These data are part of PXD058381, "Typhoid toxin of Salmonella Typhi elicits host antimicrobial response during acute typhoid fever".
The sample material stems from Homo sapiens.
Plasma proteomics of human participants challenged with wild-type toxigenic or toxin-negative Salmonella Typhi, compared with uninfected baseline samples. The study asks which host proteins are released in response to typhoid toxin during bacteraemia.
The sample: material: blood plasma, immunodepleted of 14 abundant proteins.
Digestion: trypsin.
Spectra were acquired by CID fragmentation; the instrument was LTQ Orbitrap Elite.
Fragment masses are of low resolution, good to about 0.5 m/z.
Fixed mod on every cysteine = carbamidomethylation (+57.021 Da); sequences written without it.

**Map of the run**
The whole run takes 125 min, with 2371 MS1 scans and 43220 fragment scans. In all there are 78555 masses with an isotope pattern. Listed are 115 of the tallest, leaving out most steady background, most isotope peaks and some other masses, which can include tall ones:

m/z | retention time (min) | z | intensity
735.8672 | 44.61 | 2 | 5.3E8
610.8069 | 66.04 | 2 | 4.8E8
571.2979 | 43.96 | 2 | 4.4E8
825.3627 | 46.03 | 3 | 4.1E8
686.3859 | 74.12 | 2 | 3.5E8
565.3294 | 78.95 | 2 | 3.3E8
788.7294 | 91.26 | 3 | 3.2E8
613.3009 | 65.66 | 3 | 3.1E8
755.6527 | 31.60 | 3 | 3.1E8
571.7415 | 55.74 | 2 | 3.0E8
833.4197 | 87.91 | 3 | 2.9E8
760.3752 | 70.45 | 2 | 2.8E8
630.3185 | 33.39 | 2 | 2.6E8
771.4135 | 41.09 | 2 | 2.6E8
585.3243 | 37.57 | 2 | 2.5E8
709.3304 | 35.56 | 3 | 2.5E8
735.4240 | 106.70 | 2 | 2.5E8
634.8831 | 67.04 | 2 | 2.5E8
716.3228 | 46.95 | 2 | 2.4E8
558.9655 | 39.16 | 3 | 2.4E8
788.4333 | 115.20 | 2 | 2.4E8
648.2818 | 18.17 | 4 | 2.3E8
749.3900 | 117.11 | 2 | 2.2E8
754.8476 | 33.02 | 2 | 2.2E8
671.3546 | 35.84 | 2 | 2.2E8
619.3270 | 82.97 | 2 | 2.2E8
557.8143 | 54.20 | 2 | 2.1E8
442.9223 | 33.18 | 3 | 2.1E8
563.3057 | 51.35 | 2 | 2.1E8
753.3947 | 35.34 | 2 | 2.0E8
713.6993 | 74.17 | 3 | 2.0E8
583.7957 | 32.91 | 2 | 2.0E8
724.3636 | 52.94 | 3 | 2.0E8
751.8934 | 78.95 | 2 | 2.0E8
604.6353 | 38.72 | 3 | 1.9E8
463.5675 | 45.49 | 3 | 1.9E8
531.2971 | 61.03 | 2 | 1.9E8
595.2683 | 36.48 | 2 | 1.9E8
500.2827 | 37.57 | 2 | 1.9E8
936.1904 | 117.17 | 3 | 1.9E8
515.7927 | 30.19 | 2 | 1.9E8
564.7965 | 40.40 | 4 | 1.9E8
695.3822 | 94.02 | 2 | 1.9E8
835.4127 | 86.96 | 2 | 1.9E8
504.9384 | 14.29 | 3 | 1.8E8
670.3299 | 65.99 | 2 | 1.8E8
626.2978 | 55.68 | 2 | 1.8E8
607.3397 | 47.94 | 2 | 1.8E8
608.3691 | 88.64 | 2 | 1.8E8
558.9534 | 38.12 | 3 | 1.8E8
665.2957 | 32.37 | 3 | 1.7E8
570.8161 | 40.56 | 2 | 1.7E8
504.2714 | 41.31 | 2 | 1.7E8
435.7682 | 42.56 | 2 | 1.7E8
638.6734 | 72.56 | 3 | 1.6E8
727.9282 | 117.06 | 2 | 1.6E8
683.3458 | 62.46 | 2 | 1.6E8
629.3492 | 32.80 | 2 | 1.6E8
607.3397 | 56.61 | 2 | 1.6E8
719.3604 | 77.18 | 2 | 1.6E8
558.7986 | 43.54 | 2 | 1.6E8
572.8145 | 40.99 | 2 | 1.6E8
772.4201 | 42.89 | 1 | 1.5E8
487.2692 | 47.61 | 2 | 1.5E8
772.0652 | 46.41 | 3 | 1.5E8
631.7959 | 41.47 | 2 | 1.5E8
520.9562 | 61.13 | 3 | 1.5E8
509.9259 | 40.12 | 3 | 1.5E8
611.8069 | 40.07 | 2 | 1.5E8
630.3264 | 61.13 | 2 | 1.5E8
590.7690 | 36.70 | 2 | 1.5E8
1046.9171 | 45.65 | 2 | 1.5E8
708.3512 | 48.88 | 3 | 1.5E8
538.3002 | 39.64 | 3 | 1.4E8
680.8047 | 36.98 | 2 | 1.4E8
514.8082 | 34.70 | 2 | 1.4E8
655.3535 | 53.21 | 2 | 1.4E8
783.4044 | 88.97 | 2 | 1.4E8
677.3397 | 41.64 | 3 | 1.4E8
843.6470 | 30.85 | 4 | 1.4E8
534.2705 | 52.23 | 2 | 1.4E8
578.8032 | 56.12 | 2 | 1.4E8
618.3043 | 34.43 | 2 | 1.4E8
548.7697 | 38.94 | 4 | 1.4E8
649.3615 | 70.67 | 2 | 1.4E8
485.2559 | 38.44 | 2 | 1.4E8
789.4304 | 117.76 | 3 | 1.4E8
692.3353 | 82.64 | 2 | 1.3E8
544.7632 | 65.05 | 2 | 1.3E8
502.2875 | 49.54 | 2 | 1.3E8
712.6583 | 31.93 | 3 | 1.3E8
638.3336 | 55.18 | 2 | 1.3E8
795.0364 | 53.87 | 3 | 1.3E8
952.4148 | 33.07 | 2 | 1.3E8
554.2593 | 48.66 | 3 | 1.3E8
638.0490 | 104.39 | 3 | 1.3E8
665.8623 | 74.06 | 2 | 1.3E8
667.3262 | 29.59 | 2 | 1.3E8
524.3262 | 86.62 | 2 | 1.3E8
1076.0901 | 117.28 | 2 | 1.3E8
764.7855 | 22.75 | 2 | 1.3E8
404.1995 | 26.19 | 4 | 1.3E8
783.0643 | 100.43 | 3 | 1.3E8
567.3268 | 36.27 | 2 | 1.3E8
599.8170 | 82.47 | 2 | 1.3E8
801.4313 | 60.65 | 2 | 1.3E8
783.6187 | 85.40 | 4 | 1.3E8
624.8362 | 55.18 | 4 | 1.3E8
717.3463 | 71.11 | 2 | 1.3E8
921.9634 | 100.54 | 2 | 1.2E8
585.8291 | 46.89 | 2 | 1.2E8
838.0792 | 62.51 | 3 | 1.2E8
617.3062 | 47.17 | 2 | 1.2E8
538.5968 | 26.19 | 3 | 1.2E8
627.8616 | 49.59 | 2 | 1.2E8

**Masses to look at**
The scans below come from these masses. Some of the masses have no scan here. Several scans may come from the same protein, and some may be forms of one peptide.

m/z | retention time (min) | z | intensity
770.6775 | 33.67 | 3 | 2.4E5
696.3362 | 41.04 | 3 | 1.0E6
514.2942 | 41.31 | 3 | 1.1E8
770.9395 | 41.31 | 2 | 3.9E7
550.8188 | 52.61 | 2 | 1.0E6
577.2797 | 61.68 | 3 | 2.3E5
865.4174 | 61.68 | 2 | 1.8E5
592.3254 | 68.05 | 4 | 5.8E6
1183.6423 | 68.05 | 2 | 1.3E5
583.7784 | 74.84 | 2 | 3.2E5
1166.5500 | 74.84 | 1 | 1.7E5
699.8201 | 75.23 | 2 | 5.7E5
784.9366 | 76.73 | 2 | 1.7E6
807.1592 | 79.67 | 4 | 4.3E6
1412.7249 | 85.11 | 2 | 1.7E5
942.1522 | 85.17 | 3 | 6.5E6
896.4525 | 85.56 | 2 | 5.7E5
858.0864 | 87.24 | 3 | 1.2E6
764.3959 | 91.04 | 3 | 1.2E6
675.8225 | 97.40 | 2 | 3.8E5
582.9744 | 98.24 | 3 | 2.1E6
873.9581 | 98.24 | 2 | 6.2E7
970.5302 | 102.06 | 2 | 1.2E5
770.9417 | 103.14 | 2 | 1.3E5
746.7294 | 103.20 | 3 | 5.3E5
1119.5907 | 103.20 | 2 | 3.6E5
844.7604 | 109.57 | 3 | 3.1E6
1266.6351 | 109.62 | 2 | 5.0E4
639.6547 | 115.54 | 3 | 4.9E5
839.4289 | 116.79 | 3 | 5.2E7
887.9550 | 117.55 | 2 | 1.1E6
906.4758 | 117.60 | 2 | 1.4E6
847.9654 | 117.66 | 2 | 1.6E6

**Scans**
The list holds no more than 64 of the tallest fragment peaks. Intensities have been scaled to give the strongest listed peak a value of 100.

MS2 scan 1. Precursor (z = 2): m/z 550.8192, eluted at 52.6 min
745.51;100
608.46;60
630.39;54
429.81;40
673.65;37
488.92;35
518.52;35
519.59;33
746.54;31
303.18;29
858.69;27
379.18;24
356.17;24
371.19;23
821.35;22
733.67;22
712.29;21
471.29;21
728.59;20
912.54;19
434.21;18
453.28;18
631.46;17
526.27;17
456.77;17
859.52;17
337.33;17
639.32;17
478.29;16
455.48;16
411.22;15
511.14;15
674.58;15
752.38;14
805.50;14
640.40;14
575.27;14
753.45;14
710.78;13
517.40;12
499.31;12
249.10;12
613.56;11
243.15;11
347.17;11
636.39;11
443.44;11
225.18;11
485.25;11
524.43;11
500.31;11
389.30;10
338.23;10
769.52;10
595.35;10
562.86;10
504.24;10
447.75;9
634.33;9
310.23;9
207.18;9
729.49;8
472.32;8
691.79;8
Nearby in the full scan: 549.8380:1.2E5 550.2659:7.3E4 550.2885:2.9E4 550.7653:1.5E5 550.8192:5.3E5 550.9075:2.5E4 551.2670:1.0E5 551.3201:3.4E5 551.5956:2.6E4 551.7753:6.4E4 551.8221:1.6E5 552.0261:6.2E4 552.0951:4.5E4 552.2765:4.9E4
Proposed peptides:
1. (fo)-LTLDIQNKK (confidence 0.85)
Protein: Apolipoprotein B-100 (APOB, P04114)
Interpreted peaks: 745.51 is y6; 630.39 is y5; 429.81 is y7²⁺; 746.54 is y6+i; 858.69 is y7; 356.17 is b3; 371.19 is y3-H2O; 712.29 is b6; 471.29 is b4; 453.28 is b4-H2O; 631.46 is y5+i; 859.52 is y7+i; 517.40 is y4; 243.15 is b2; 225.18 is b2-H2O; 389.30 is y3; 472.32 is b4+i

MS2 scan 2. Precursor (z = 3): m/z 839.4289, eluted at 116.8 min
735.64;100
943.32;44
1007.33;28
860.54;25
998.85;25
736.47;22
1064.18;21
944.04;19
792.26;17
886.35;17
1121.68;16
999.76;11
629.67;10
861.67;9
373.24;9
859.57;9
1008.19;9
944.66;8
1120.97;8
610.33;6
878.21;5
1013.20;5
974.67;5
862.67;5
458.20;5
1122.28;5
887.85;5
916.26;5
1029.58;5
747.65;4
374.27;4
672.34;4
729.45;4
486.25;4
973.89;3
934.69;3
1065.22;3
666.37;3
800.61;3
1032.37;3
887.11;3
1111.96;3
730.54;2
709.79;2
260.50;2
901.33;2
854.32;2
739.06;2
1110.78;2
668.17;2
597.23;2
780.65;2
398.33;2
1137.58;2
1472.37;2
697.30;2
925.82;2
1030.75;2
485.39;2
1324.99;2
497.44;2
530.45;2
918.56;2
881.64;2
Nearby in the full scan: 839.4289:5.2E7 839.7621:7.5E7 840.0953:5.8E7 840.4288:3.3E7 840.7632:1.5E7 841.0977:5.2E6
Proposed peptides:
1. EFNLQNMGLPDFHIPENLFLK (confidence 0.99)
Protein: Apolipoprotein B-100 (APOB, P04114)
Interpreted peaks: 735.64 is y12²⁺; 943.32 is y16²⁺; 1007.33 is y17²⁺; 860.54 is y7; 998.85 is b17²⁺ or y17-NH3²⁺; 792.26 is y13²⁺; 886.35 is y15²⁺; 629.67 is y10²⁺; 861.67 is y7+i; 373.24 is b3-H2O; 859.57 is b7-H2O; 1120.97 is y19²⁺; 1029.58 is b9-H2O; 729.45 is b6-NH3; 486.25 is b4-H2O; 1110.78 is y9; 1030.75 is b9-H2O+i

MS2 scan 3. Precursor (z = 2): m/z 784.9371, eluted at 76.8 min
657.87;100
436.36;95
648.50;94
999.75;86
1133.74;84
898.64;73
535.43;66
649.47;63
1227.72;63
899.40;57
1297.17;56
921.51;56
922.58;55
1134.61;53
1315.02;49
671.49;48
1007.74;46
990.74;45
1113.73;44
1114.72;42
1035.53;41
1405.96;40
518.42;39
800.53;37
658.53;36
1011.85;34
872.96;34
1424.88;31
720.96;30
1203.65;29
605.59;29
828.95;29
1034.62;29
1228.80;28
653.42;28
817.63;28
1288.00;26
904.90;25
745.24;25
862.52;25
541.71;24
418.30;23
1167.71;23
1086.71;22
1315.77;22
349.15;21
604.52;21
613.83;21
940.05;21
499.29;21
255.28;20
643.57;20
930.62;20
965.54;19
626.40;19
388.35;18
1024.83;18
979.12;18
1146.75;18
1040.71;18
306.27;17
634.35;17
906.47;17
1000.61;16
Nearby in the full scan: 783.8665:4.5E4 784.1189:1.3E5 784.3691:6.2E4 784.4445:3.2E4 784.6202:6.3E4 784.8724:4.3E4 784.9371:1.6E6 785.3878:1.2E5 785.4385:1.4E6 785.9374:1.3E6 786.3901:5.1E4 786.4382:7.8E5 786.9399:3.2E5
Proposed peptides:
1. (fo)-LLSGGNTLHLVSTTK (confidence 0.85)
Protein: Apolipoprotein B-100 (APOB, P04114)
Interpreted peaks: 657.87 is y13²⁺; 436.36 is y4; 648.50 is y6; 999.75 is y9; 1133.74 is b11; 898.64 is y8; 535.43 is y5; 1227.72 is y12; 921.51 is b9; 1134.61 is b11+i; 671.49 is b7; 1113.73 is y10; 1203.65 is b12-NH3; 605.59 is y12-H2O²⁺; 1034.62 is b10; 1228.80 is y12+i; 653.42 is b7-H2O; 418.30 is y4-H2O; 255.28 is b2; 1000.61 is y9+i

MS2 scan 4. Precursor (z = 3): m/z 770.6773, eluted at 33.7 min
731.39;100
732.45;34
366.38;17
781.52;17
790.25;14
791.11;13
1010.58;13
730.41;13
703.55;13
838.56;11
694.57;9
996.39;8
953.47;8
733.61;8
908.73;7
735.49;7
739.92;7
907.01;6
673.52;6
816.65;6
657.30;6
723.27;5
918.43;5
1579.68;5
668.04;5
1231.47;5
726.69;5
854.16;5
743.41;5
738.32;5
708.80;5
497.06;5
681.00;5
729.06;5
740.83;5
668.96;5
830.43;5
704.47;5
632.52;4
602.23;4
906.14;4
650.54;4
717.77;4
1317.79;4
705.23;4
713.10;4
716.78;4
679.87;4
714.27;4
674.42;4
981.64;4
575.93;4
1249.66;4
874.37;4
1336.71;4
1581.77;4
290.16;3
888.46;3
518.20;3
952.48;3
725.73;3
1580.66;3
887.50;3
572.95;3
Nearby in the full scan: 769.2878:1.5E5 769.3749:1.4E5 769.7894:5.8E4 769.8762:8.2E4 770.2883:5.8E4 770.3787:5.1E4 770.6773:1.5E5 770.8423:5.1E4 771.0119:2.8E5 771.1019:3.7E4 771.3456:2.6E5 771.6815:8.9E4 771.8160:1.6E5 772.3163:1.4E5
Proposed peptides:
1. KYTYNYEAESSSGVPGTADS(fo)R (confidence 0.40)
Protein: Apolipoprotein B-100 (APOB, P04114), if the peptide is right
Interpreted peaks: 731.39 is y7; 732.45 is y7+i; 366.38 is y7²⁺; 781.52 is b14-H2O²⁺; 790.25 is b14²⁺; 730.41 is y15-H2O²⁺; 703.55 is b12-H2O²⁺; 838.56 is b15²⁺; 953.47 is b18²⁺; 1579.68 is b14; 830.43 is y8; 1249.66 is b10; 1336.71 is b11; 290.16 is y2; 1580.66 is b14+i; 887.50 is y9

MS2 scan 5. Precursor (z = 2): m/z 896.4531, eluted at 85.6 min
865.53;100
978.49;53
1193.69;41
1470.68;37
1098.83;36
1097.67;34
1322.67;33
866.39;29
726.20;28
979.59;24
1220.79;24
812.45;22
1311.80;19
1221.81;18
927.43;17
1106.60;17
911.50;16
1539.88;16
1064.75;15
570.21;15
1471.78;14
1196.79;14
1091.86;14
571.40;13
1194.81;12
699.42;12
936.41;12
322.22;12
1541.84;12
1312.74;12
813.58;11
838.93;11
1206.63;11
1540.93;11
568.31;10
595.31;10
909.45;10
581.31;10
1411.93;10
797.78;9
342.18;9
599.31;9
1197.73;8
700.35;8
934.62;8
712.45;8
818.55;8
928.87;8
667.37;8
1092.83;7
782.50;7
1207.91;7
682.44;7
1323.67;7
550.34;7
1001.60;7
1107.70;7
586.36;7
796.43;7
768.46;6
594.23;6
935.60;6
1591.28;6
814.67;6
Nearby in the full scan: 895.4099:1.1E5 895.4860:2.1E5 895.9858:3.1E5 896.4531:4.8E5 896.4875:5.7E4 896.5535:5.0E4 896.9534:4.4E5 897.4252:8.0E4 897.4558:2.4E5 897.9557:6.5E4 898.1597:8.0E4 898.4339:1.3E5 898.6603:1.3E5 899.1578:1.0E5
Proposed peptides:
1. (fo)-EALKESQLPTVMDFR (confidence 0.80)
Protein: Apolipoprotein B-100 (APOB, P04114), if the peptide is right
Interpreted peaks: 865.53 is y7; 978.49 is y8; 1193.69 is y10; 1470.68 is b13; 1322.67 is y11; 866.39 is y7+i; 726.20 is y12²⁺; 979.59 is y8+i; 927.43 is b8; 1106.60 is y9; 1471.78 is b13+i; 1194.81 is y10+i; 322.22 is y2; 1206.63 is b11-H2O; 568.31 is y4; 909.45 is b8-H2O; 581.31 is b5-H2O; 342.18 is b3; 599.31 is b5; 667.37 is y5; 782.50 is y13²⁺; 1323.67 is y11+i; 550.34 is y4-H2O; 796.43 is b7-H2O; 768.46 is y6

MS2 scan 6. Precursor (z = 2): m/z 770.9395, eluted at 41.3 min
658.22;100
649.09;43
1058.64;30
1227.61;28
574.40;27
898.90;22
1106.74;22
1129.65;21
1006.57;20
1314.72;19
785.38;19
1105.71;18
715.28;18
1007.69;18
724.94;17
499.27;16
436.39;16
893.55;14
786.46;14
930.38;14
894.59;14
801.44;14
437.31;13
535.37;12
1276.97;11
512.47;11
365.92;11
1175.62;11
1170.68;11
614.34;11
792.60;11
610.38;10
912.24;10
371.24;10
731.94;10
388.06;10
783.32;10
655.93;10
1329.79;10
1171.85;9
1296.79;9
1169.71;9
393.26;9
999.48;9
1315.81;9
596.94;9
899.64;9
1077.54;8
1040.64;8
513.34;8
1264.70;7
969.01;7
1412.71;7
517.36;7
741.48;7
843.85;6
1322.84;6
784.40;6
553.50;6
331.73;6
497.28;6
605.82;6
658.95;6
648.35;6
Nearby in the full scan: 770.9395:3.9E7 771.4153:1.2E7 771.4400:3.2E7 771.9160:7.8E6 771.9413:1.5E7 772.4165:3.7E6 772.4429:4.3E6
Against scan 3, the neutral mass is about 28.00 Da lighter. Recurring here: scan 3's y4, y5, y6, y9, y12 and y13²⁺. Shifted by that mass: that scan's b9 to 893.55, b10 to 1006.57, b11 to 1105.71.
Proposed peptides:
1. LLSGGNTLHLVSTTK (confidence 0.99)
Protein: Apolipoprotein B-100 (APOB, P04114)
Interpreted peaks: 658.22 is y13²⁺; 649.09 is y13-H2O²⁺; 1227.61 is y12; 1006.57 is b10; 1314.72 is y13; 785.38 is y7; 1105.71 is b11; 436.39 is y4; 893.55 is b9; 535.37 is y5; 1175.62 is b12-NH3; 1170.68 is y11; 614.34 is y12²⁺; 371.24 is b4; 1171.85 is y11+i; 1296.79 is y13-H2O; 393.26 is y7²⁺; 999.48 is y9; 1315.81 is y13+i; 517.36 is y5-H2O; 553.50 is b11²⁺; 648.35 is y6

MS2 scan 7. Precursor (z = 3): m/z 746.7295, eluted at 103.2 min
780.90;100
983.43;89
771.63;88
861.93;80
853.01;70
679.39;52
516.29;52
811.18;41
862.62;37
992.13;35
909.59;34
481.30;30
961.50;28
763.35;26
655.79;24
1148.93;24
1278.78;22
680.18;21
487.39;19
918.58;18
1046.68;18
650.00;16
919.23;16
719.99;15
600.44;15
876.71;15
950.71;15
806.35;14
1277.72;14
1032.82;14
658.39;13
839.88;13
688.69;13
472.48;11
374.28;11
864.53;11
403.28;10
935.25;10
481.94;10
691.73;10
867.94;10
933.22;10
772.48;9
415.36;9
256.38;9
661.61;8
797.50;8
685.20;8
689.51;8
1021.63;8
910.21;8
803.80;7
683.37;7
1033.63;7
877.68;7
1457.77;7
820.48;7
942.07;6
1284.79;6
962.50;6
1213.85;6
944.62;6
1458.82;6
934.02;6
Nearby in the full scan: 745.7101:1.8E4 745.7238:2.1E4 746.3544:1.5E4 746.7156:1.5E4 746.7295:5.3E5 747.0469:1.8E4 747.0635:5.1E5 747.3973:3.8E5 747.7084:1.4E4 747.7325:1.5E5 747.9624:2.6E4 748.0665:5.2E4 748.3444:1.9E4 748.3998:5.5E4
Proposed peptides:
1. (fo)-QVFLYPEKDEPTYILNIK (confidence 0.90)
Protein: Apolipoprotein B-100 (APOB, P04114)
Interpreted peaks: 780.90 is y13²⁺; 771.63 is y13-H2O²⁺; 861.93 is y14²⁺; 853.01 is y14-H2O²⁺; 679.39 is b5; 516.29 is b4; 811.18 is b13-H2O²⁺; 992.13 is y16²⁺; 909.59 is y15-H2O²⁺; 481.30 is y8²⁺; 961.50 is y8; 763.35 is y6; 487.39 is y4; 918.58 is y15²⁺; 1046.68 is b17²⁺; 600.44 is y5; 876.71 is b14²⁺; 1277.72 is b10; 1032.82 is y17-H2O²⁺; 658.39 is y11-H2O²⁺; 374.28 is y3; 864.53 is y7; 403.28 is b3; 933.22 is b15²⁺; 1457.77 is b12-H2O; 962.50 is y8+i; 944.62 is y8-NH3; 1458.82 is b12-H2O+i

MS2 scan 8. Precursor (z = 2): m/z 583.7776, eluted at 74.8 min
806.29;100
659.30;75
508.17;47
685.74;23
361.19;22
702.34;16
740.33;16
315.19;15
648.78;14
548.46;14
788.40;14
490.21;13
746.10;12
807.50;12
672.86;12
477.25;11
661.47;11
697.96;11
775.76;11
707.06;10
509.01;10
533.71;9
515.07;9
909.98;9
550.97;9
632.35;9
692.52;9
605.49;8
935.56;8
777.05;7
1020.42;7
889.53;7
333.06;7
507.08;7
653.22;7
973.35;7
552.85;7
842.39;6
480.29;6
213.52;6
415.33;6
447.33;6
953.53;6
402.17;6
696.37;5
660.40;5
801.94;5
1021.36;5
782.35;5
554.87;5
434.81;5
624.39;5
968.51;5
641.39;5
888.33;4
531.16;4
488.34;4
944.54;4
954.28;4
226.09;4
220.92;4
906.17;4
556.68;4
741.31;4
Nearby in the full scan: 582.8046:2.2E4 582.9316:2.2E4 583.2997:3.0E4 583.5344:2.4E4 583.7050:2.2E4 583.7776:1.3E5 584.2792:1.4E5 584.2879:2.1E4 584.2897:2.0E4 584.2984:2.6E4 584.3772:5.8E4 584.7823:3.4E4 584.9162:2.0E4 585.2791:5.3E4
Proposed peptides:
1. (fo)-QGFFPDSVNK (confidence 0.90)
Protein: Apolipoprotein B-100 (APOB, P04114)
Interpreted peaks: 806.29 is y7; 659.30 is y6; 508.17 is b4; 361.19 is b3; 702.34 is b6-H2O; 788.40 is y7-H2O; 490.21 is b4-H2O; 477.25 is y8²⁺; 509.01 is b4+i; 605.49 is b5; 935.56 is y8-H2O; 1020.42 is b9; 333.06 is a3; 480.29 is a4; 447.33 is y4; 953.53 is y8; 660.40 is y6+i; 1021.36 is b9+i; 641.39 is y6-H2O; 888.33 is b8-H2O

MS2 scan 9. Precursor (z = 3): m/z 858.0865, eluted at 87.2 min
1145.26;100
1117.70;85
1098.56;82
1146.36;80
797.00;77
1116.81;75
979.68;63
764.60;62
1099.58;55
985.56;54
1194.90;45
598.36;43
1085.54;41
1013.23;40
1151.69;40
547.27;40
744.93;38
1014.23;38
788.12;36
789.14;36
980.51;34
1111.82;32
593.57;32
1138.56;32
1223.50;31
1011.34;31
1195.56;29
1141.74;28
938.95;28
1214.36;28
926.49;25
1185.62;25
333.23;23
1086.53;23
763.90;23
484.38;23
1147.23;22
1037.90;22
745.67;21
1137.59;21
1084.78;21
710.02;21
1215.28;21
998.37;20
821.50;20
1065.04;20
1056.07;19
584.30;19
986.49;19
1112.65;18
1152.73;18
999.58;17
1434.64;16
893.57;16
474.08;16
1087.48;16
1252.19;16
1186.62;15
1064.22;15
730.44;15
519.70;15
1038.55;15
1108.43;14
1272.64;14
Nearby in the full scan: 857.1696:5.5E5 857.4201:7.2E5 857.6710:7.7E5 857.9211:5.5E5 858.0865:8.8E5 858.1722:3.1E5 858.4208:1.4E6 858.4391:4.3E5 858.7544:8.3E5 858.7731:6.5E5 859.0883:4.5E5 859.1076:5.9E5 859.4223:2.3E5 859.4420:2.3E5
Proposed peptides:
1. (fo)-GMTRPLSTLISSSQSCQYTLDAK (confidence 0.70)
2. GMTRPLS(fo)TLISSSQSCQYTLDAK (confidence 0.10)
3. GMT(fo)RPLSTLISSSQSCQYTLDAK (confidence 0.05)
Positional isomers that this scan does not fully resolve.
Protein: Apolipoprotein B-100 (APOB, P04114)
Interpreted peaks, assuming the first: 1098.56 is b10; 1099.58 is b10+i; 985.56 is b9; 1085.54 is y9; 1013.23 is b18²⁺; 547.27 is y5; 788.12 is b15²⁺; 593.57 is b11²⁺; 1195.56 is y10-H2O; 1185.62 is b11; 333.23 is y3; 1086.53 is y9+i; 998.37 is y8; 821.50 is y7-NH3; 584.30 is b11-H2O²⁺; 986.49 is b9+i; 474.08 is b4; 1186.62 is b11+i; 1064.22 is b19²⁺; 1272.64 is b12

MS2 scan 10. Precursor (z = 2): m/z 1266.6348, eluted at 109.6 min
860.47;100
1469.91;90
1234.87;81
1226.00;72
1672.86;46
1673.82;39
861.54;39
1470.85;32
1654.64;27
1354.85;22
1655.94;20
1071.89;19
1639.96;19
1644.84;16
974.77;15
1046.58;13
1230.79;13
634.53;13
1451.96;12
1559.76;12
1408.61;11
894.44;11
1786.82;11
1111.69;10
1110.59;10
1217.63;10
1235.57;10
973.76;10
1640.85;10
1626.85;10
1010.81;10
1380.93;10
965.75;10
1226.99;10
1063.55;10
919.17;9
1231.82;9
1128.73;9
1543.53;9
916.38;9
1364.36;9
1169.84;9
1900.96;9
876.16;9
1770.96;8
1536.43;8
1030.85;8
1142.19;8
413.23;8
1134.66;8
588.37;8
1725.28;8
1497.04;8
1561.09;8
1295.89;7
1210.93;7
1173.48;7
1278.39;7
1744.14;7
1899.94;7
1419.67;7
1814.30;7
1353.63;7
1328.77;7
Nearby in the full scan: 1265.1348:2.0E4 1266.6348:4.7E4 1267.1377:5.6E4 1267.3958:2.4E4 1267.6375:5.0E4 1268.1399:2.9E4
Compared with scan 2, the neutral mass is about 15.99 Da heavier. The peaks in common include that scan's y7 and y9. Shifted by that mass, divided by the ion's charge: scan 2's y15²⁺ to 894.44.
Proposed peptides:
1. EFNLQNM(ox)GLPDFHIPENLFLK (confidence 0.99)
Protein: Apolipoprotein B-100 (APOB, P04114)
Interpreted peaks: 860.47 is y7; 1469.91 is y12; 1672.86 is b14; 1673.82 is b14+i; 861.54 is y7+i; 1470.85 is y12+i; 1354.85 is y11-H2O; 1655.94 is b14-NH3; 1071.89 is y18²⁺; 1639.96 is y14; 1644.84 is a14; 1046.58 is b9-NH3; 634.53 is y5; 1451.96 is y12-H2O; 1559.76 is b13; 894.44 is y15²⁺; 1786.82 is y15; 1110.59 is y9; 973.76 is y8; 1640.85 is y14+i; 1063.55 is b9

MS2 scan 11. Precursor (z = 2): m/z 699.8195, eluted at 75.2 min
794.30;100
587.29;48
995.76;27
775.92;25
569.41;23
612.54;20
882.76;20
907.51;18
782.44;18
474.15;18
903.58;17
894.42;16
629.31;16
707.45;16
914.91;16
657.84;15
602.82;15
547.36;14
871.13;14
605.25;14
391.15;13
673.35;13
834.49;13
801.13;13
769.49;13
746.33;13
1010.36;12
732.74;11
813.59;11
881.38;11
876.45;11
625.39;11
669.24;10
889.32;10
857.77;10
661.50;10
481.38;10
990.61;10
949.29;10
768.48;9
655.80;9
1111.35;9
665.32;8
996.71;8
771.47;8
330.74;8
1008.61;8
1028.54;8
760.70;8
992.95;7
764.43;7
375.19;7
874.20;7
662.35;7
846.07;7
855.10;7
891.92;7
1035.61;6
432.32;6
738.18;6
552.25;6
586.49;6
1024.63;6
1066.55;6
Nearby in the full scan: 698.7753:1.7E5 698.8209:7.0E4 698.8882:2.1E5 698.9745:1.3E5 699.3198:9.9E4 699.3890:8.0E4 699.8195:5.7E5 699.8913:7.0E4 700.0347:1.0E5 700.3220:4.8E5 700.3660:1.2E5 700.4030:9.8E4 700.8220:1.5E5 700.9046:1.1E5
Proposed peptides:
1. (fo)-NTFTLSCDGSLR (confidence 0.85)
Protein: Apolipoprotein B-100 (APOB, P04114)
Interpreted peaks: 794.30 is y7; 587.29 is b5-H2O; 907.51 is y8; 474.15 is b4-H2O; 707.45 is y6; 547.36 is y5; 605.25 is b5; 391.15 is b3; 834.49 is b7-H2O; 1111.35 is b10; 1008.61 is y9; 375.19 is y3; 432.32 is y4; 1024.63 is b9

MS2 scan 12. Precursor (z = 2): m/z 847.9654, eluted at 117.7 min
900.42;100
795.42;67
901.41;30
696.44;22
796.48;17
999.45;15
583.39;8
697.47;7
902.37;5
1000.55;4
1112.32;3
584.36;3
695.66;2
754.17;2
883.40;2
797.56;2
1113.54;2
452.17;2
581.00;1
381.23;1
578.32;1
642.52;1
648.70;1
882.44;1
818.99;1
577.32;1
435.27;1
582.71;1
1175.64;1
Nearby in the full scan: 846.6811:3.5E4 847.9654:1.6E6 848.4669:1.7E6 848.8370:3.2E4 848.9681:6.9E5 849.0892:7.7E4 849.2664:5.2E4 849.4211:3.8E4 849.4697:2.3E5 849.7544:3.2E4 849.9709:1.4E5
Proposed peptides:
1. (fo)-GIISALLVPPETEEAK (confidence 0.40)
Protein: Apolipoprotein B-100 (APOB, P04114), if the peptide is right
Interpreted peaks: 900.42 is y8; 795.42 is b8; 901.41 is y8+i; 696.44 is b7; 796.48 is b8+i; 999.45 is y9; 583.39 is b6; 697.47 is b7+i; 1000.55 is y9+i; 584.36 is b6+i; 883.40 is y8-NH3; 381.23 is b4-H2O; 882.44 is y8-H2O

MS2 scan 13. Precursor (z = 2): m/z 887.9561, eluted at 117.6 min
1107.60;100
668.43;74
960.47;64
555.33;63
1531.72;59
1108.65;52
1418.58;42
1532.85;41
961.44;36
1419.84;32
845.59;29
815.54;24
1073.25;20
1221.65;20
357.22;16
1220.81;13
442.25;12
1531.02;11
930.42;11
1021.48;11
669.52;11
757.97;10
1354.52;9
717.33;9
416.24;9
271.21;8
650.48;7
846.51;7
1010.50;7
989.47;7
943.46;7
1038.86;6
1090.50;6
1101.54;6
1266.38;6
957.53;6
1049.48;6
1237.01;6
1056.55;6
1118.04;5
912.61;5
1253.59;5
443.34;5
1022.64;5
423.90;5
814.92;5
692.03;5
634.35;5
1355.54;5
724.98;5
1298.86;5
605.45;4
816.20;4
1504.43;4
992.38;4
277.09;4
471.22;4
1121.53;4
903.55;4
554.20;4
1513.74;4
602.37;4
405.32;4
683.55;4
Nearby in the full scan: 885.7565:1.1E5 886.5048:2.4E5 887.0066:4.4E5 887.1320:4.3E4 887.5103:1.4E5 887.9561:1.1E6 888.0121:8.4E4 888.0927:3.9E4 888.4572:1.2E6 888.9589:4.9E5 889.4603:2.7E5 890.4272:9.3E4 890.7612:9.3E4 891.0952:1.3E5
Proposed peptides:
1. (fo)-IEGNLIFDPNNYLPK (confidence 0.90)
Protein: Apolipoprotein B-100 (APOB, P04114)
Interpreted peaks: 1107.60 is y9; 668.43 is b6; 960.47 is y8; 555.33 is b5; 1531.72 is b13; 1108.65 is y9+i; 1418.58 is b12; 1532.85 is b13+i; 961.44 is y8+i; 845.59 is y7; 815.54 is b7; 357.22 is y3; 1220.81 is y10; 442.25 is b4; 930.42 is b8; 669.52 is b6+i; 271.21 is b2; 650.48 is b6-H2O; 846.51 is y7+i; 1010.50 is b9-NH3; 943.46 is y8-NH3; 1090.50 is y9-NH3; 912.61 is b8-H2O; 634.35 is y5; 1513.74 is b13-H2O

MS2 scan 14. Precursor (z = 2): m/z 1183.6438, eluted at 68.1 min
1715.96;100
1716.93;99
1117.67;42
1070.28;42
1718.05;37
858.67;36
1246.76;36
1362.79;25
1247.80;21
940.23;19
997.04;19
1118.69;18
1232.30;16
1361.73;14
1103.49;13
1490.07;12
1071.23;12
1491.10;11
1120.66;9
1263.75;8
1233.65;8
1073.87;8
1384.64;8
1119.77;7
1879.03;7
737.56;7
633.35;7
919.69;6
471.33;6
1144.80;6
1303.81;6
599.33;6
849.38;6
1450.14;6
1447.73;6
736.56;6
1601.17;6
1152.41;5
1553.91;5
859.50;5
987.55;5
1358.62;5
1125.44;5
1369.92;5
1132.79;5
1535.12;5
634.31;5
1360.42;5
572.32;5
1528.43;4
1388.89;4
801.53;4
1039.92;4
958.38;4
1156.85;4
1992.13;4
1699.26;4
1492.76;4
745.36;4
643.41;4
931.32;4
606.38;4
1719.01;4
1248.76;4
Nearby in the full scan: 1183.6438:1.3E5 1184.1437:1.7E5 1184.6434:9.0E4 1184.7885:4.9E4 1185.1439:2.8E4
Proposed peptides:
1. QVFLYPEKDEPTYILNIKR (confidence 0.99)
Protein: Apolipoprotein B-100 (APOB, P04114)
Interpreted peaks: 1715.96 is y14; 1716.93 is y14+i; 1117.67 is y9; 1070.28 is y17²⁺; 858.67 is y14²⁺; 1246.76 is y10; 1247.80 is y10+i; 940.23 is y15²⁺; 997.04 is y16²⁺; 1118.69 is y9+i; 1361.73 is y11; 1103.49 is b9-NH3; 1120.66 is b9; 1879.03 is y15; 633.35 is b5-H2O; 919.69 is y7; 471.33 is b4-NH3; 849.38 is a7; 1447.73 is b12; 987.55 is b8-H2O; 1992.13 is y16; 745.36 is y12²⁺; 643.41 is y5

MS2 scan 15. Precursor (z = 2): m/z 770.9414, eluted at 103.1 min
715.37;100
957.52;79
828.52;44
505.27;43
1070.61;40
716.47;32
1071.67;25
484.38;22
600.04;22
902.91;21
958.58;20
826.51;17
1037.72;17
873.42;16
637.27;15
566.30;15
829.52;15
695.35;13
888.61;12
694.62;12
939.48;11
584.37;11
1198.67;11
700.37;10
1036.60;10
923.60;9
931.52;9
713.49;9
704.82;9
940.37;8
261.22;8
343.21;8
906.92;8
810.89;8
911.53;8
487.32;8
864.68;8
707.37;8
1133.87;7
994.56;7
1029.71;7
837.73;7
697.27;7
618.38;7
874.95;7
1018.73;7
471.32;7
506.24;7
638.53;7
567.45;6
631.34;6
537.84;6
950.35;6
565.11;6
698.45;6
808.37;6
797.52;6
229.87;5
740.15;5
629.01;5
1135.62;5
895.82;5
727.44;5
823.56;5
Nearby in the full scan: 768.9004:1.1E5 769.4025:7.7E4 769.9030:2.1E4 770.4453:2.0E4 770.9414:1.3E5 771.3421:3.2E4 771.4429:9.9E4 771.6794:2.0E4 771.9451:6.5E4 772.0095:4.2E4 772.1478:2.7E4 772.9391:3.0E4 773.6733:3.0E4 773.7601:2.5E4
Proposed peptides:
1. (fo)-NSLKIEIPLPFGGK (confidence 0.80)
Protein: Apolipoprotein B-100 (APOB, P04114), if the peptide is right
Interpreted peaks: 715.37 is y7; 957.52 is y9; 828.52 is y8; 505.27 is y5; 1070.61 is y10; 716.47 is y7+i; 1071.67 is y10+i; 600.04 is y11²⁺; 958.58 is y9+i; 826.51 is b7; 566.30 is b5-H2O; 829.52 is y8+i; 695.35 is b6-H2O; 939.48 is y9-H2O; 584.37 is b5; 1198.67 is y11; 700.37 is y13²⁺; 1036.60 is b9; 923.60 is b8; 713.49 is b6; 940.37 is y9-H2O+i; 261.22 is y3; 343.21 is b3; 487.32 is y5-H2O; 618.38 is y6; 1018.73 is b9-H2O; 471.32 is b4; 506.24 is y5+i; 808.37 is b7-H2O

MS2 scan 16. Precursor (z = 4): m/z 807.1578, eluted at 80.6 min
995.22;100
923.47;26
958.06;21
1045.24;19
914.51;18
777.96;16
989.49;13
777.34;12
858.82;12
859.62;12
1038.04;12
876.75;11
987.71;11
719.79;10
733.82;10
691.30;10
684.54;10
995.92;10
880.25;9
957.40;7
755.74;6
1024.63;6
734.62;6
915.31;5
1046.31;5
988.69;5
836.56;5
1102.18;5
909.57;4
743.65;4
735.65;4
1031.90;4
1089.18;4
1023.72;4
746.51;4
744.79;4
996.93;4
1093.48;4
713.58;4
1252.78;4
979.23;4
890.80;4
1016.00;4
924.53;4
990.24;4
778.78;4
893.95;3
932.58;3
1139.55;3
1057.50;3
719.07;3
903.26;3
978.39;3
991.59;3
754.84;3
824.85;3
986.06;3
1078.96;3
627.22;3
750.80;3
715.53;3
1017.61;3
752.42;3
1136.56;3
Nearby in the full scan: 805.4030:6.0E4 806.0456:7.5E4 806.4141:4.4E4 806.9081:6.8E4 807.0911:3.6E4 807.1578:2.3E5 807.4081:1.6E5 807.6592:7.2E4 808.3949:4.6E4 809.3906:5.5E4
Proposed peptides:
1. LELELRPTGEIEQYSVSATYELQREDR selected as M+1 (confidence 0.75)
2. LELELRPTGEIEQ(deam)YSVSATYELQREDR (confidence 0.10)
Protein: Apolipoprotein B-100 (APOB, P04114)
Interpreted peaks, assuming the first: 995.22 is y25³⁺; 777.34 is y13²⁺; 858.82 is y14²⁺; 1038.04 is y26³⁺; 876.75 is y22³⁺; 987.71 is y16²⁺; 684.54 is y11²⁺; 880.25 is b15²⁺; 991.59 is b9-H2O

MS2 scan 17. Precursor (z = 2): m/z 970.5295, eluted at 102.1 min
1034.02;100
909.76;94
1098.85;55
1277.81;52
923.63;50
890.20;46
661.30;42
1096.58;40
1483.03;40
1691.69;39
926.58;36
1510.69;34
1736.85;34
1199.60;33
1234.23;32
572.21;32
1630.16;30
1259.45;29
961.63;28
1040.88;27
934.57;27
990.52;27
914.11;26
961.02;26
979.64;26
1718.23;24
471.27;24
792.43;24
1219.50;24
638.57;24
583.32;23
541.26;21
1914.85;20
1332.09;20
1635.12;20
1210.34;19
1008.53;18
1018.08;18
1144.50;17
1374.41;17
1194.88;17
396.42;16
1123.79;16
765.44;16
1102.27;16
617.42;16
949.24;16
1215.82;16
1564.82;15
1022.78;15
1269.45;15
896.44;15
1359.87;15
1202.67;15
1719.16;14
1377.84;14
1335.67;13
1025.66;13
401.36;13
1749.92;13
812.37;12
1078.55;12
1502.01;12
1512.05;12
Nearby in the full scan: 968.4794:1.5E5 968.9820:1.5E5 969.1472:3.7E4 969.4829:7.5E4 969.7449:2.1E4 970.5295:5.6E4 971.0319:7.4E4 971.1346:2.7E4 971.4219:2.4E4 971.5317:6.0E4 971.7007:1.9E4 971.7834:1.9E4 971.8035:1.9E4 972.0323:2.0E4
Proposed peptides:
1. LGEELGFASLHDLQLLGK (confidence 0.75)
Protein: Apolipoprotein B-100 (APOB, P04114), if the peptide is right
Interpreted peaks: 923.63 is y8; 1510.69 is b14; 1736.85 is b16; 961.63 is precursor-H2O²⁺; 914.11 is y17²⁺; 541.26 is y5-NH3; 1194.88 is y11; 1123.79 is y10; 1269.45 is b12; 1512.05 is y14

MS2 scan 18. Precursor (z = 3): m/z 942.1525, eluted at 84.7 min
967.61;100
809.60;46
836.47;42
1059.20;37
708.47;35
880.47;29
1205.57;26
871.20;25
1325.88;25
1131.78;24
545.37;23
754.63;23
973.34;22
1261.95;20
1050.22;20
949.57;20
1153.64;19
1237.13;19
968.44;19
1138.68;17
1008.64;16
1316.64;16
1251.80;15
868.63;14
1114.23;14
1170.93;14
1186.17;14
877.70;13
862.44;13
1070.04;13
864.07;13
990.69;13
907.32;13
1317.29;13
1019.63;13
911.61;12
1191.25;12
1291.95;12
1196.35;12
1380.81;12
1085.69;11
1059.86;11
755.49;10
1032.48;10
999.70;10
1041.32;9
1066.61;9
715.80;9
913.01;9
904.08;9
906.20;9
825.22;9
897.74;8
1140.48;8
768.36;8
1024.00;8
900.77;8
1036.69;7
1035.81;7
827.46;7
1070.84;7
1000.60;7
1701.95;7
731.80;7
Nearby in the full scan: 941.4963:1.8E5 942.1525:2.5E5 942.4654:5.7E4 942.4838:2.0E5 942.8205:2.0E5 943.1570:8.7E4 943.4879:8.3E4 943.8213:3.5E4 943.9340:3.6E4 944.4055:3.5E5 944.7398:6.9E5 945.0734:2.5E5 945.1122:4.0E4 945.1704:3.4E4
Proposed peptides:
1. LELELRPTGEIEQYSVSATYELQR (confidence 0.99)
Protein: Apolipoprotein B-100 (APOB, P04114)
Interpreted peaks: 967.61 is y8; 809.60 is y6; 836.47 is b14²⁺; 1059.20 is b19²⁺; 708.47 is y5; 880.47 is y7; 1205.57 is b21²⁺; 871.20 is b15-H2O²⁺; 1325.88 is b23²⁺; 1131.78 is b20-H2O²⁺; 545.37 is y4; 754.63 is b6; 973.34 is b17²⁺; 1261.95 is b22²⁺; 1050.22 is b19-H2O²⁺; 949.57 is y8-H2O; 1153.64 is y10; 968.44 is y8+i; 1138.68 is b10; 1008.64 is b18²⁺; 1316.64 is y11; 1251.80 is b11; 1114.23 is y19²⁺; 1170.93 is y20²⁺; 1291.95 is y22²⁺; 1196.35 is b21-H2O²⁺; 1380.81 is b12; 755.49 is b6+i; 999.70 is b18-H2O²⁺; 1066.61 is y9; 1140.48 is b20²⁺; 827.46 is b14-H2O²⁺

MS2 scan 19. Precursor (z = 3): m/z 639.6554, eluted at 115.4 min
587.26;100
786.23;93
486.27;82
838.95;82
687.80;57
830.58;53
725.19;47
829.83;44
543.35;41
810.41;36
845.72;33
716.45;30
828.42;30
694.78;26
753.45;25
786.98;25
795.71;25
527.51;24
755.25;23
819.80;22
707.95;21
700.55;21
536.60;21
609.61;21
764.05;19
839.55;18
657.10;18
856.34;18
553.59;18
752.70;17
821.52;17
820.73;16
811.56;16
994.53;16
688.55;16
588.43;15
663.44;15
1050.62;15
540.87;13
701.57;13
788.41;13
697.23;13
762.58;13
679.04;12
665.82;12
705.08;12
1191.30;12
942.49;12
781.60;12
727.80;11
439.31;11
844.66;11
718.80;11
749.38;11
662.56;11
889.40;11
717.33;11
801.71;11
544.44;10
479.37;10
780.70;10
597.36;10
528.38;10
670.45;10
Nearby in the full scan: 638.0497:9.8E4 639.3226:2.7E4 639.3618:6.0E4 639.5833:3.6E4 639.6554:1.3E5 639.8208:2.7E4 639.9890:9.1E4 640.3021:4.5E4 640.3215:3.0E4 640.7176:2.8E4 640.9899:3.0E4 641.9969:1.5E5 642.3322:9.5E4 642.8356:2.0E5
Proposed peptides:
1. (fo)-VIGNMGQTMEQLTPELK (confidence 0.80)
Protein: Apolipoprotein B-100 (APOB, P04114), if the peptide is right
Interpreted peaks: 587.26 is y5; 486.27 is y4; 838.95 is y15²⁺; 687.80 is y12²⁺; 829.83 is b15²⁺; 543.35 is b5; 810.41 is y14²⁺; 716.45 is b13²⁺; 828.42 is y7; 753.45 is y13²⁺; 700.55 is y6; 609.61 is b11²⁺; 588.43 is y5+i; 665.82 is b12²⁺; 544.44 is b5+i; 479.37 is y8²⁺

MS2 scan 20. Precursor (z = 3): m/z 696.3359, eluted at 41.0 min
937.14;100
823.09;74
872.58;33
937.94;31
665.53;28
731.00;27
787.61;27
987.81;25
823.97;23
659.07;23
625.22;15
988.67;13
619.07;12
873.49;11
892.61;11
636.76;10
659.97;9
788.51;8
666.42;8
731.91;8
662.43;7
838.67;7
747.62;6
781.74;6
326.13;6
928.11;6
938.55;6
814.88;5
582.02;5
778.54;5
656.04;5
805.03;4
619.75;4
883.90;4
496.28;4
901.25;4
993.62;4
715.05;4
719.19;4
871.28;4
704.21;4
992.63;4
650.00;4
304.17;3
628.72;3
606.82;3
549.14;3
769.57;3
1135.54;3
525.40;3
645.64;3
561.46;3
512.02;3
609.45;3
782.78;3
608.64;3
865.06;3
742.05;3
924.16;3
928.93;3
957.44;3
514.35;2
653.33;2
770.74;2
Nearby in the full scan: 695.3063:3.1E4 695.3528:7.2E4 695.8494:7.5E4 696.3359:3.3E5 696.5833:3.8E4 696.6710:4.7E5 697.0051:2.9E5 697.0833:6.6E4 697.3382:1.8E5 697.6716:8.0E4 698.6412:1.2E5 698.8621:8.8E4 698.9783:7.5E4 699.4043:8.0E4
Proposed peptides:
1. ITEVALM(ox)GHLSCD(-h2o)TKEER (confidence 0.80)
Protein: Apolipoprotein B-100 (APOB, P04114), if the peptide is right
Interpreted peaks: 937.14 is y16²⁺; 823.09 is y14²⁺; 872.58 is y15²⁺; 731.00 is y12²⁺; 787.61 is y13²⁺; 987.81 is y17²⁺; 659.07 is y17³⁺; 625.22 is y16³⁺; 892.61 is b16²⁺; 662.43 is y5; 326.13 is b3-H2O; 496.28 is b5-H2O; 304.17 is y2; 609.45 is b6-H2O; 514.35 is b5

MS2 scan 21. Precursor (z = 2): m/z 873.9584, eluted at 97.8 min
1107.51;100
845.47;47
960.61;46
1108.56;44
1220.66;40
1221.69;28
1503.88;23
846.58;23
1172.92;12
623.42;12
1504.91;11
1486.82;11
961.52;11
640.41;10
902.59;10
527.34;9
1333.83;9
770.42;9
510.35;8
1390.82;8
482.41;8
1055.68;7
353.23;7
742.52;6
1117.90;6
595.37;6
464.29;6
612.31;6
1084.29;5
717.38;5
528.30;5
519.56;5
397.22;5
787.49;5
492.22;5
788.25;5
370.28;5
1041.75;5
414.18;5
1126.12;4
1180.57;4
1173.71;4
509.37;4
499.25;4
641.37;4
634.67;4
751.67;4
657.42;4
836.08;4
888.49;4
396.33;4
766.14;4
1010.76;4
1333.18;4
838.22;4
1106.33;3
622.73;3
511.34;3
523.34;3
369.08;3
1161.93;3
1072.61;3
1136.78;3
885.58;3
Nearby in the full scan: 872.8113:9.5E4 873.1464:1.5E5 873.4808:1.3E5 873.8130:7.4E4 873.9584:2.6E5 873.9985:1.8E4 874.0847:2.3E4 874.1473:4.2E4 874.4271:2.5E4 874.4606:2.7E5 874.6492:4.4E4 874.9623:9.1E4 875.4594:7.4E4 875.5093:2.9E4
Against scan 13, this peptide measures about 28.00 Da lighter. The peaks in common include that scan's y7, y8, y9 and y10. Shifted by that mass: that scan's b4 to 414.18, b5 to 527.34, b6 to 640.41, b7 to 787.49, b8 to 902.59.
Proposed peptides:
1. IEGNLIFDPNNYLPK (confidence 0.99)
Protein: Apolipoprotein B-100 (APOB, P04114)
Interpreted peaks: 1107.51 is y9; 845.47 is y7; 960.61 is y8; 1108.56 is y9+i; 1220.66 is y10; 1221.69 is y10+i; 1503.88 is b13; 846.58 is y7+i; 623.42 is b6-NH3; 1504.91 is y13; 1486.82 is b13-NH3; 961.52 is y8+i; 640.41 is b6; 902.59 is b8; 527.34 is b5; 1333.83 is y11; 770.42 is b7-NH3; 510.35 is b5-NH3; 1390.82 is b12; 397.22 is b4-NH3; 787.49 is b7; 414.18 is b4; 509.37 is b5-H2O; 641.37 is b6+i; 396.33 is b4-H2O; 511.34 is b5-NH3+i; 885.58 is b8-NH3

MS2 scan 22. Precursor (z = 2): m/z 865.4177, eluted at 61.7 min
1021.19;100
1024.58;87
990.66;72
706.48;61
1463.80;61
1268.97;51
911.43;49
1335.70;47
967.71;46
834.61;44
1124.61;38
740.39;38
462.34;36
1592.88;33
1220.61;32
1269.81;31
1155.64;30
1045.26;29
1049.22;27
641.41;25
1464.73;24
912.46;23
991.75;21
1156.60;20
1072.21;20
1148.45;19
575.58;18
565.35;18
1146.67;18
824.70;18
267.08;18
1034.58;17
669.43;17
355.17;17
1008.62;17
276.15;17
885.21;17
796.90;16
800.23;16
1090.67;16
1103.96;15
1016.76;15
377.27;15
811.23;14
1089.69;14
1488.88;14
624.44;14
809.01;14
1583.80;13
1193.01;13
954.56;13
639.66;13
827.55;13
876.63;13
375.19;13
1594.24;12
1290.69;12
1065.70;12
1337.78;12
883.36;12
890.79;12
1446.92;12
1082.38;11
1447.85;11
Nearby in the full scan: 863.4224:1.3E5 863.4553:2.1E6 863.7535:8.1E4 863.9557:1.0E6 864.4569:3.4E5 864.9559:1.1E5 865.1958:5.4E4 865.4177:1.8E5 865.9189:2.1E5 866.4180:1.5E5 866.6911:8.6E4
Proposed peptides:
1. HEQDMVNGIMLSVEK (confidence 0.99)
Protein: Apolipoprotein B-100 (APOB, P04114)
Interpreted peaks: 1024.58 is b9; 990.66 is y9; 706.48 is y6; 1463.80 is y13; 911.43 is b8; 1335.70 is y12; 740.39 is b6; 462.34 is y4; 1592.88 is y14; 1220.61 is y11; 1155.64 is b10; 641.41 is b5; 1464.73 is y13+i; 912.46 is b8+i; 991.75 is y9+i; 1156.60 is b10+i; 267.08 is b2; 276.15 is y2; 796.90 is y14²⁺; 377.27 is b3-H2O; 1089.69 is y10; 624.44 is b5-NH3; 1583.80 is b14; 876.63 is y8; 375.19 is y3; 1337.78 is b12-H2O

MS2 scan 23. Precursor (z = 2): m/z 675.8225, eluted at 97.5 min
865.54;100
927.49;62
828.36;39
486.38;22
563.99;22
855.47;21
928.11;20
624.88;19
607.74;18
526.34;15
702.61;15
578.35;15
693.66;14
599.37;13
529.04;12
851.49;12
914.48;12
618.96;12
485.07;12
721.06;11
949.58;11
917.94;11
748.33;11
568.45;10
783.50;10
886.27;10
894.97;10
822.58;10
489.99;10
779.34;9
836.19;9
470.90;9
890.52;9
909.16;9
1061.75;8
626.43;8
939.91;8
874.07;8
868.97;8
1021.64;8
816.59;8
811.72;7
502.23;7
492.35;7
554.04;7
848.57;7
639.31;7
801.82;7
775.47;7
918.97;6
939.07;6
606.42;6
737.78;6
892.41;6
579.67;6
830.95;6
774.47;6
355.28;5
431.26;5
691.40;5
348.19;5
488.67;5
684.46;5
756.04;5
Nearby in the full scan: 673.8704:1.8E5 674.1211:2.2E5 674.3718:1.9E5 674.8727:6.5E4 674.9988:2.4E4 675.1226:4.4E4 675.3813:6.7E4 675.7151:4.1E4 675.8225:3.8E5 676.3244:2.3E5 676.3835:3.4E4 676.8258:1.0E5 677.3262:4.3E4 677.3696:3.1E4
Proposed peptides:
1. (fo)-ESQLPTVMDFR (confidence 0.75)
2. ES(fo)QLPTVMDFR (confidence 0.15)
Positional isomers that this scan does not fully resolve.
Protein: Apolipoprotein B-100 (APOB, P04114)
Interpreted peaks, assuming the first: 865.54 is y7; 486.38 is b4; 914.48 is b8; 568.45 is y4; 783.50 is b7; 489.99 is y8²⁺; 554.04 is y9²⁺; 848.57 is y7-NH3; 355.28 is b3-H2O; 684.46 is b6

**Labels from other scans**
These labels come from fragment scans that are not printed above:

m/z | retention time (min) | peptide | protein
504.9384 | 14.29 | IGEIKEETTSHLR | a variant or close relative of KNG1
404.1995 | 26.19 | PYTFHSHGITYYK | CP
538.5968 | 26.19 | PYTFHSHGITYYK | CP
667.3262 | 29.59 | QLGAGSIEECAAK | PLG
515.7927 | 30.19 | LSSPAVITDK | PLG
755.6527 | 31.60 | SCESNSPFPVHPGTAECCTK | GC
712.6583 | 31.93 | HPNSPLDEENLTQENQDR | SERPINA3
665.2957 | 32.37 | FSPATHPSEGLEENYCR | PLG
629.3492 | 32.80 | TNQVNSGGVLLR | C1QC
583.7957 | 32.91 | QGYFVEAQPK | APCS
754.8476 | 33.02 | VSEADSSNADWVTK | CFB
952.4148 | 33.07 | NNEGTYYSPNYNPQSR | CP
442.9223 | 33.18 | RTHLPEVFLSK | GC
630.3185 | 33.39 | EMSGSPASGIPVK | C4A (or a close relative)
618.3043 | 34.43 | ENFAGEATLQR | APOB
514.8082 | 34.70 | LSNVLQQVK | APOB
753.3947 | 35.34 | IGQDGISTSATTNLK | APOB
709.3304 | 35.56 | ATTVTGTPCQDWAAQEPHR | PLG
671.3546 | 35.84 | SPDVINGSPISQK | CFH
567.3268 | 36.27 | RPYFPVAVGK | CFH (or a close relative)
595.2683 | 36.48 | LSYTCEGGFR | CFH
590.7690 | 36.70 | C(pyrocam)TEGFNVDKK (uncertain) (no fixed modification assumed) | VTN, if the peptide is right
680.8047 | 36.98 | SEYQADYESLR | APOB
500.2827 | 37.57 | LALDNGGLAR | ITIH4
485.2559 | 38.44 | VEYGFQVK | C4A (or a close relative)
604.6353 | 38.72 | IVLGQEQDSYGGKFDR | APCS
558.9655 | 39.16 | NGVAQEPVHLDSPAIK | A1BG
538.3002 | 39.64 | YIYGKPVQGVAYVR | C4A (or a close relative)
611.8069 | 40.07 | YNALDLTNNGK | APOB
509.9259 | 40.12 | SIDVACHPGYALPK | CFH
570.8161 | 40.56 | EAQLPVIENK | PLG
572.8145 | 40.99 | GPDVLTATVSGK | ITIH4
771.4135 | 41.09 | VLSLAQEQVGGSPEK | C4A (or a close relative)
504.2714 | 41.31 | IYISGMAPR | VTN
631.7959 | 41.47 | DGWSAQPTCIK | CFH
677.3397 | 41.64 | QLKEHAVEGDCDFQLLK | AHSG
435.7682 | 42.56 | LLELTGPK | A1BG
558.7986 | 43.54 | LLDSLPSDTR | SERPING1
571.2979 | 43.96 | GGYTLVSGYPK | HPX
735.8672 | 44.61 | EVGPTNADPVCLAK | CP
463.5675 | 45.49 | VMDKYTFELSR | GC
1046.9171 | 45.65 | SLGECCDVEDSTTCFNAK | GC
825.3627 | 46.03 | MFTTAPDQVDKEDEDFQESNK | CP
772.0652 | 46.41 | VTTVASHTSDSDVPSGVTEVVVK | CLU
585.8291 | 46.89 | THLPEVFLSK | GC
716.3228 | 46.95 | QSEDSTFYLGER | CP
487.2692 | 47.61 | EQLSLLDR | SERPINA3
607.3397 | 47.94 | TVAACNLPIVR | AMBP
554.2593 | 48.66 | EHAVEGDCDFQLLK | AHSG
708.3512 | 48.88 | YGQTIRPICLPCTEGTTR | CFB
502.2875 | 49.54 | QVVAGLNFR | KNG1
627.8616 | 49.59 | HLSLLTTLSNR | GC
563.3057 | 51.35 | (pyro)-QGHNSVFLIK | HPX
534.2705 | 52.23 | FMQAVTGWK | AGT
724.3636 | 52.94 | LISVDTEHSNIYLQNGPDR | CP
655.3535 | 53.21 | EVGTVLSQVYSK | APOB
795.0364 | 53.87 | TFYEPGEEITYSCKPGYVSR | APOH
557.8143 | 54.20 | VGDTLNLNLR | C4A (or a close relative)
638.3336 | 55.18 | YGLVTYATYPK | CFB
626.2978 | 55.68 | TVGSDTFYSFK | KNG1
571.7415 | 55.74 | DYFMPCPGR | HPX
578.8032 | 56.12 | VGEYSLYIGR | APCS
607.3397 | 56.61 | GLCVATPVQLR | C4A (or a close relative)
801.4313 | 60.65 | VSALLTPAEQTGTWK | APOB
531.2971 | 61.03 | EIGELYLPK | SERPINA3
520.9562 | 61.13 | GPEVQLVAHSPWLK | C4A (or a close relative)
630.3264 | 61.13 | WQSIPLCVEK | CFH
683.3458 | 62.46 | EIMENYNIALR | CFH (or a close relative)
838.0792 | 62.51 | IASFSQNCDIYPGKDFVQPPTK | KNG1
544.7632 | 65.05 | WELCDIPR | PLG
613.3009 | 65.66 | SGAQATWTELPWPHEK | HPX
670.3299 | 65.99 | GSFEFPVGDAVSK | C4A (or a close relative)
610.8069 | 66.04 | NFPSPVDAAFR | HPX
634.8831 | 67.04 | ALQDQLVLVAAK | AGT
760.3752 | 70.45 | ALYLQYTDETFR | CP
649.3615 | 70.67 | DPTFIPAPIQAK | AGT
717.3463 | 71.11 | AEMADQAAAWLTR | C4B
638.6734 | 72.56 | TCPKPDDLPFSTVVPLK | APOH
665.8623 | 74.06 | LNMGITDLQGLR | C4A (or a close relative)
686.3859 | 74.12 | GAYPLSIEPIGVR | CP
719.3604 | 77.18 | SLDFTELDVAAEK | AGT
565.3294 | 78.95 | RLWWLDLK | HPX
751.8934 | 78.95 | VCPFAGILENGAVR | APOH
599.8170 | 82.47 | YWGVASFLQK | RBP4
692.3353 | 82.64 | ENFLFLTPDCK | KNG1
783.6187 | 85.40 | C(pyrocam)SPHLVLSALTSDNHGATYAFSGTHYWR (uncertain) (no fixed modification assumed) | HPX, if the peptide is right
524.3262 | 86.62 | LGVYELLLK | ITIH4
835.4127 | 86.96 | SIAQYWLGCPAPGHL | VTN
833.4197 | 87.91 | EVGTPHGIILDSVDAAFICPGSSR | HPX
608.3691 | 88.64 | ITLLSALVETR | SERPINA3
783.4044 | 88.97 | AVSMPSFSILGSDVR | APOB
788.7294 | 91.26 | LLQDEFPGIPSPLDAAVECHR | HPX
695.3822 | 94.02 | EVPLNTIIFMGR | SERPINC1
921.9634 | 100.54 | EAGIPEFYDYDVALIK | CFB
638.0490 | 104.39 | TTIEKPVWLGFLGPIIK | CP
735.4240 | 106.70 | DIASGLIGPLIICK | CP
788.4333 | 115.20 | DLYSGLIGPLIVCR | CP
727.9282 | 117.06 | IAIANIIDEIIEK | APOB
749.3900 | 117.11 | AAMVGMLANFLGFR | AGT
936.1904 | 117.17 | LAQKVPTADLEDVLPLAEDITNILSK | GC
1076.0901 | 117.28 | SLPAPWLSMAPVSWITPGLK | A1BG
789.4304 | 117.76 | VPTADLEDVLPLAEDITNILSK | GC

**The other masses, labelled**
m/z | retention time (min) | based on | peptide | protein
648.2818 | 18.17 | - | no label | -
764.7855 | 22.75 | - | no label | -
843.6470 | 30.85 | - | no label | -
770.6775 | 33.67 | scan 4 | KYTYNYEAESSSGVPGTADS(fo)R (only a guess) | APOB, if the peptide is right
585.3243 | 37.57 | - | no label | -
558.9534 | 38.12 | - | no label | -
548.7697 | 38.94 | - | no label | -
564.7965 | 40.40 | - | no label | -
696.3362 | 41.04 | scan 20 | ITEVALM(ox)GHLSCD(-h2o)TKEER (uncertain) | APOB, if the peptide is right
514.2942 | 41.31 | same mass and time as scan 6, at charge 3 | LLSGGNTLHLVSTTK | APOB
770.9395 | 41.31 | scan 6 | LLSGGNTLHLVSTTK | APOB
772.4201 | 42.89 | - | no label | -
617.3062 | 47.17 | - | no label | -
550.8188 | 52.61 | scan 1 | (fo)-LTLDIQNKK | APOB
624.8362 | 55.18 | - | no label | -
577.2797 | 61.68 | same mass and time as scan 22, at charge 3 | HEQDMVNGIMLSVEK | APOB
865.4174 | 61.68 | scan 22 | HEQDMVNGIMLSVEK | APOB
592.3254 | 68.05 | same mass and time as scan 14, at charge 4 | QVFLYPEKDEPTYILNIKR | APOB
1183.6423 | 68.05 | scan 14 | QVFLYPEKDEPTYILNIKR | APOB
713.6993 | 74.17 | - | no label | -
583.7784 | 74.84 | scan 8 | (fo)-QGFFPDSVNK | APOB
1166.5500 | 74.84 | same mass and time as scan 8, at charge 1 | (fo)-QGFFPDSVNK | APOB
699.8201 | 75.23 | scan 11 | (fo)-NTFTLSCDGSLR | APOB
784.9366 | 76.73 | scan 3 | (fo)-LLSGGNTLHLVSTTK | APOB
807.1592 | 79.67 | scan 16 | LELELRPTGEIEQYSVSATYELQREDR selected as M+1 (modification uncertain) | APOB
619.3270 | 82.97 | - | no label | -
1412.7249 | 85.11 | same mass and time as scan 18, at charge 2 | LELELRPTGEIEQYSVSATYELQR | APOB
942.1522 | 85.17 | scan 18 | LELELRPTGEIEQYSVSATYELQR | APOB
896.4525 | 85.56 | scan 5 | (fo)-EALKESQLPTVMDFR (uncertain) | APOB, if the peptide is right
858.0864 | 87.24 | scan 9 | (fo)-GMTRPLSTLISSSQSCQYTLDAK (site uncertain) | APOB
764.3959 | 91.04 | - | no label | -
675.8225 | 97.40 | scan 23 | (fo)-ESQLPTVMDFR (site uncertain) | APOB
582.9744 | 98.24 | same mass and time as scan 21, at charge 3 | IEGNLIFDPNNYLPK | APOB
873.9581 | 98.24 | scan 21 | IEGNLIFDPNNYLPK | APOB
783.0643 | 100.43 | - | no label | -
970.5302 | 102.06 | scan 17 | LGEELGFASLHDLQLLGK (uncertain) | APOB, if the peptide is right
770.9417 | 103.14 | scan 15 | (fo)-NSLKIEIPLPFGGK (uncertain) | APOB, if the peptide is right
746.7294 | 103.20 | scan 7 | (fo)-QVFLYPEKDEPTYILNIK | APOB
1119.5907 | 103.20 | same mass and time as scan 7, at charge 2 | (fo)-QVFLYPEKDEPTYILNIK | APOB
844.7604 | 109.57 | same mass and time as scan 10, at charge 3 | EFNLQNM(ox)GLPDFHIPENLFLK | APOB
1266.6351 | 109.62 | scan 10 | EFNLQNM(ox)GLPDFHIPENLFLK | APOB
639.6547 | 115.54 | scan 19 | (fo)-VIGNMGQTMEQLTPELK (uncertain) | APOB, if the peptide is right
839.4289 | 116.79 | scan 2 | EFNLQNMGLPDFHIPENLFLK | APOB
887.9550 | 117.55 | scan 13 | (fo)-IEGNLIFDPNNYLPK | APOB
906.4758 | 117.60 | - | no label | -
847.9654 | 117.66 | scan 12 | (fo)-GIISALLVPPETEEAK (only a guess) | APOB, if the peptide is right

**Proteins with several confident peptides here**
- Scans 1, 2, 3, 6, 7, 8, 9, 10, 11, 13, 14, 16, 18, 21, 22 and 23: 13 peptides of Apolipoprotein B-100 (APOB, P04114). These scans cover residues 140-158, 230-252, 621-631, 655-669, 708-717, 746-760, 935-949, 1001-1027, 1092-1100, 1260-1280 and 1416-1427 of its 4563 residues. Scans 4, 5, 12, 15, 17, 19 and 20 may belong here too.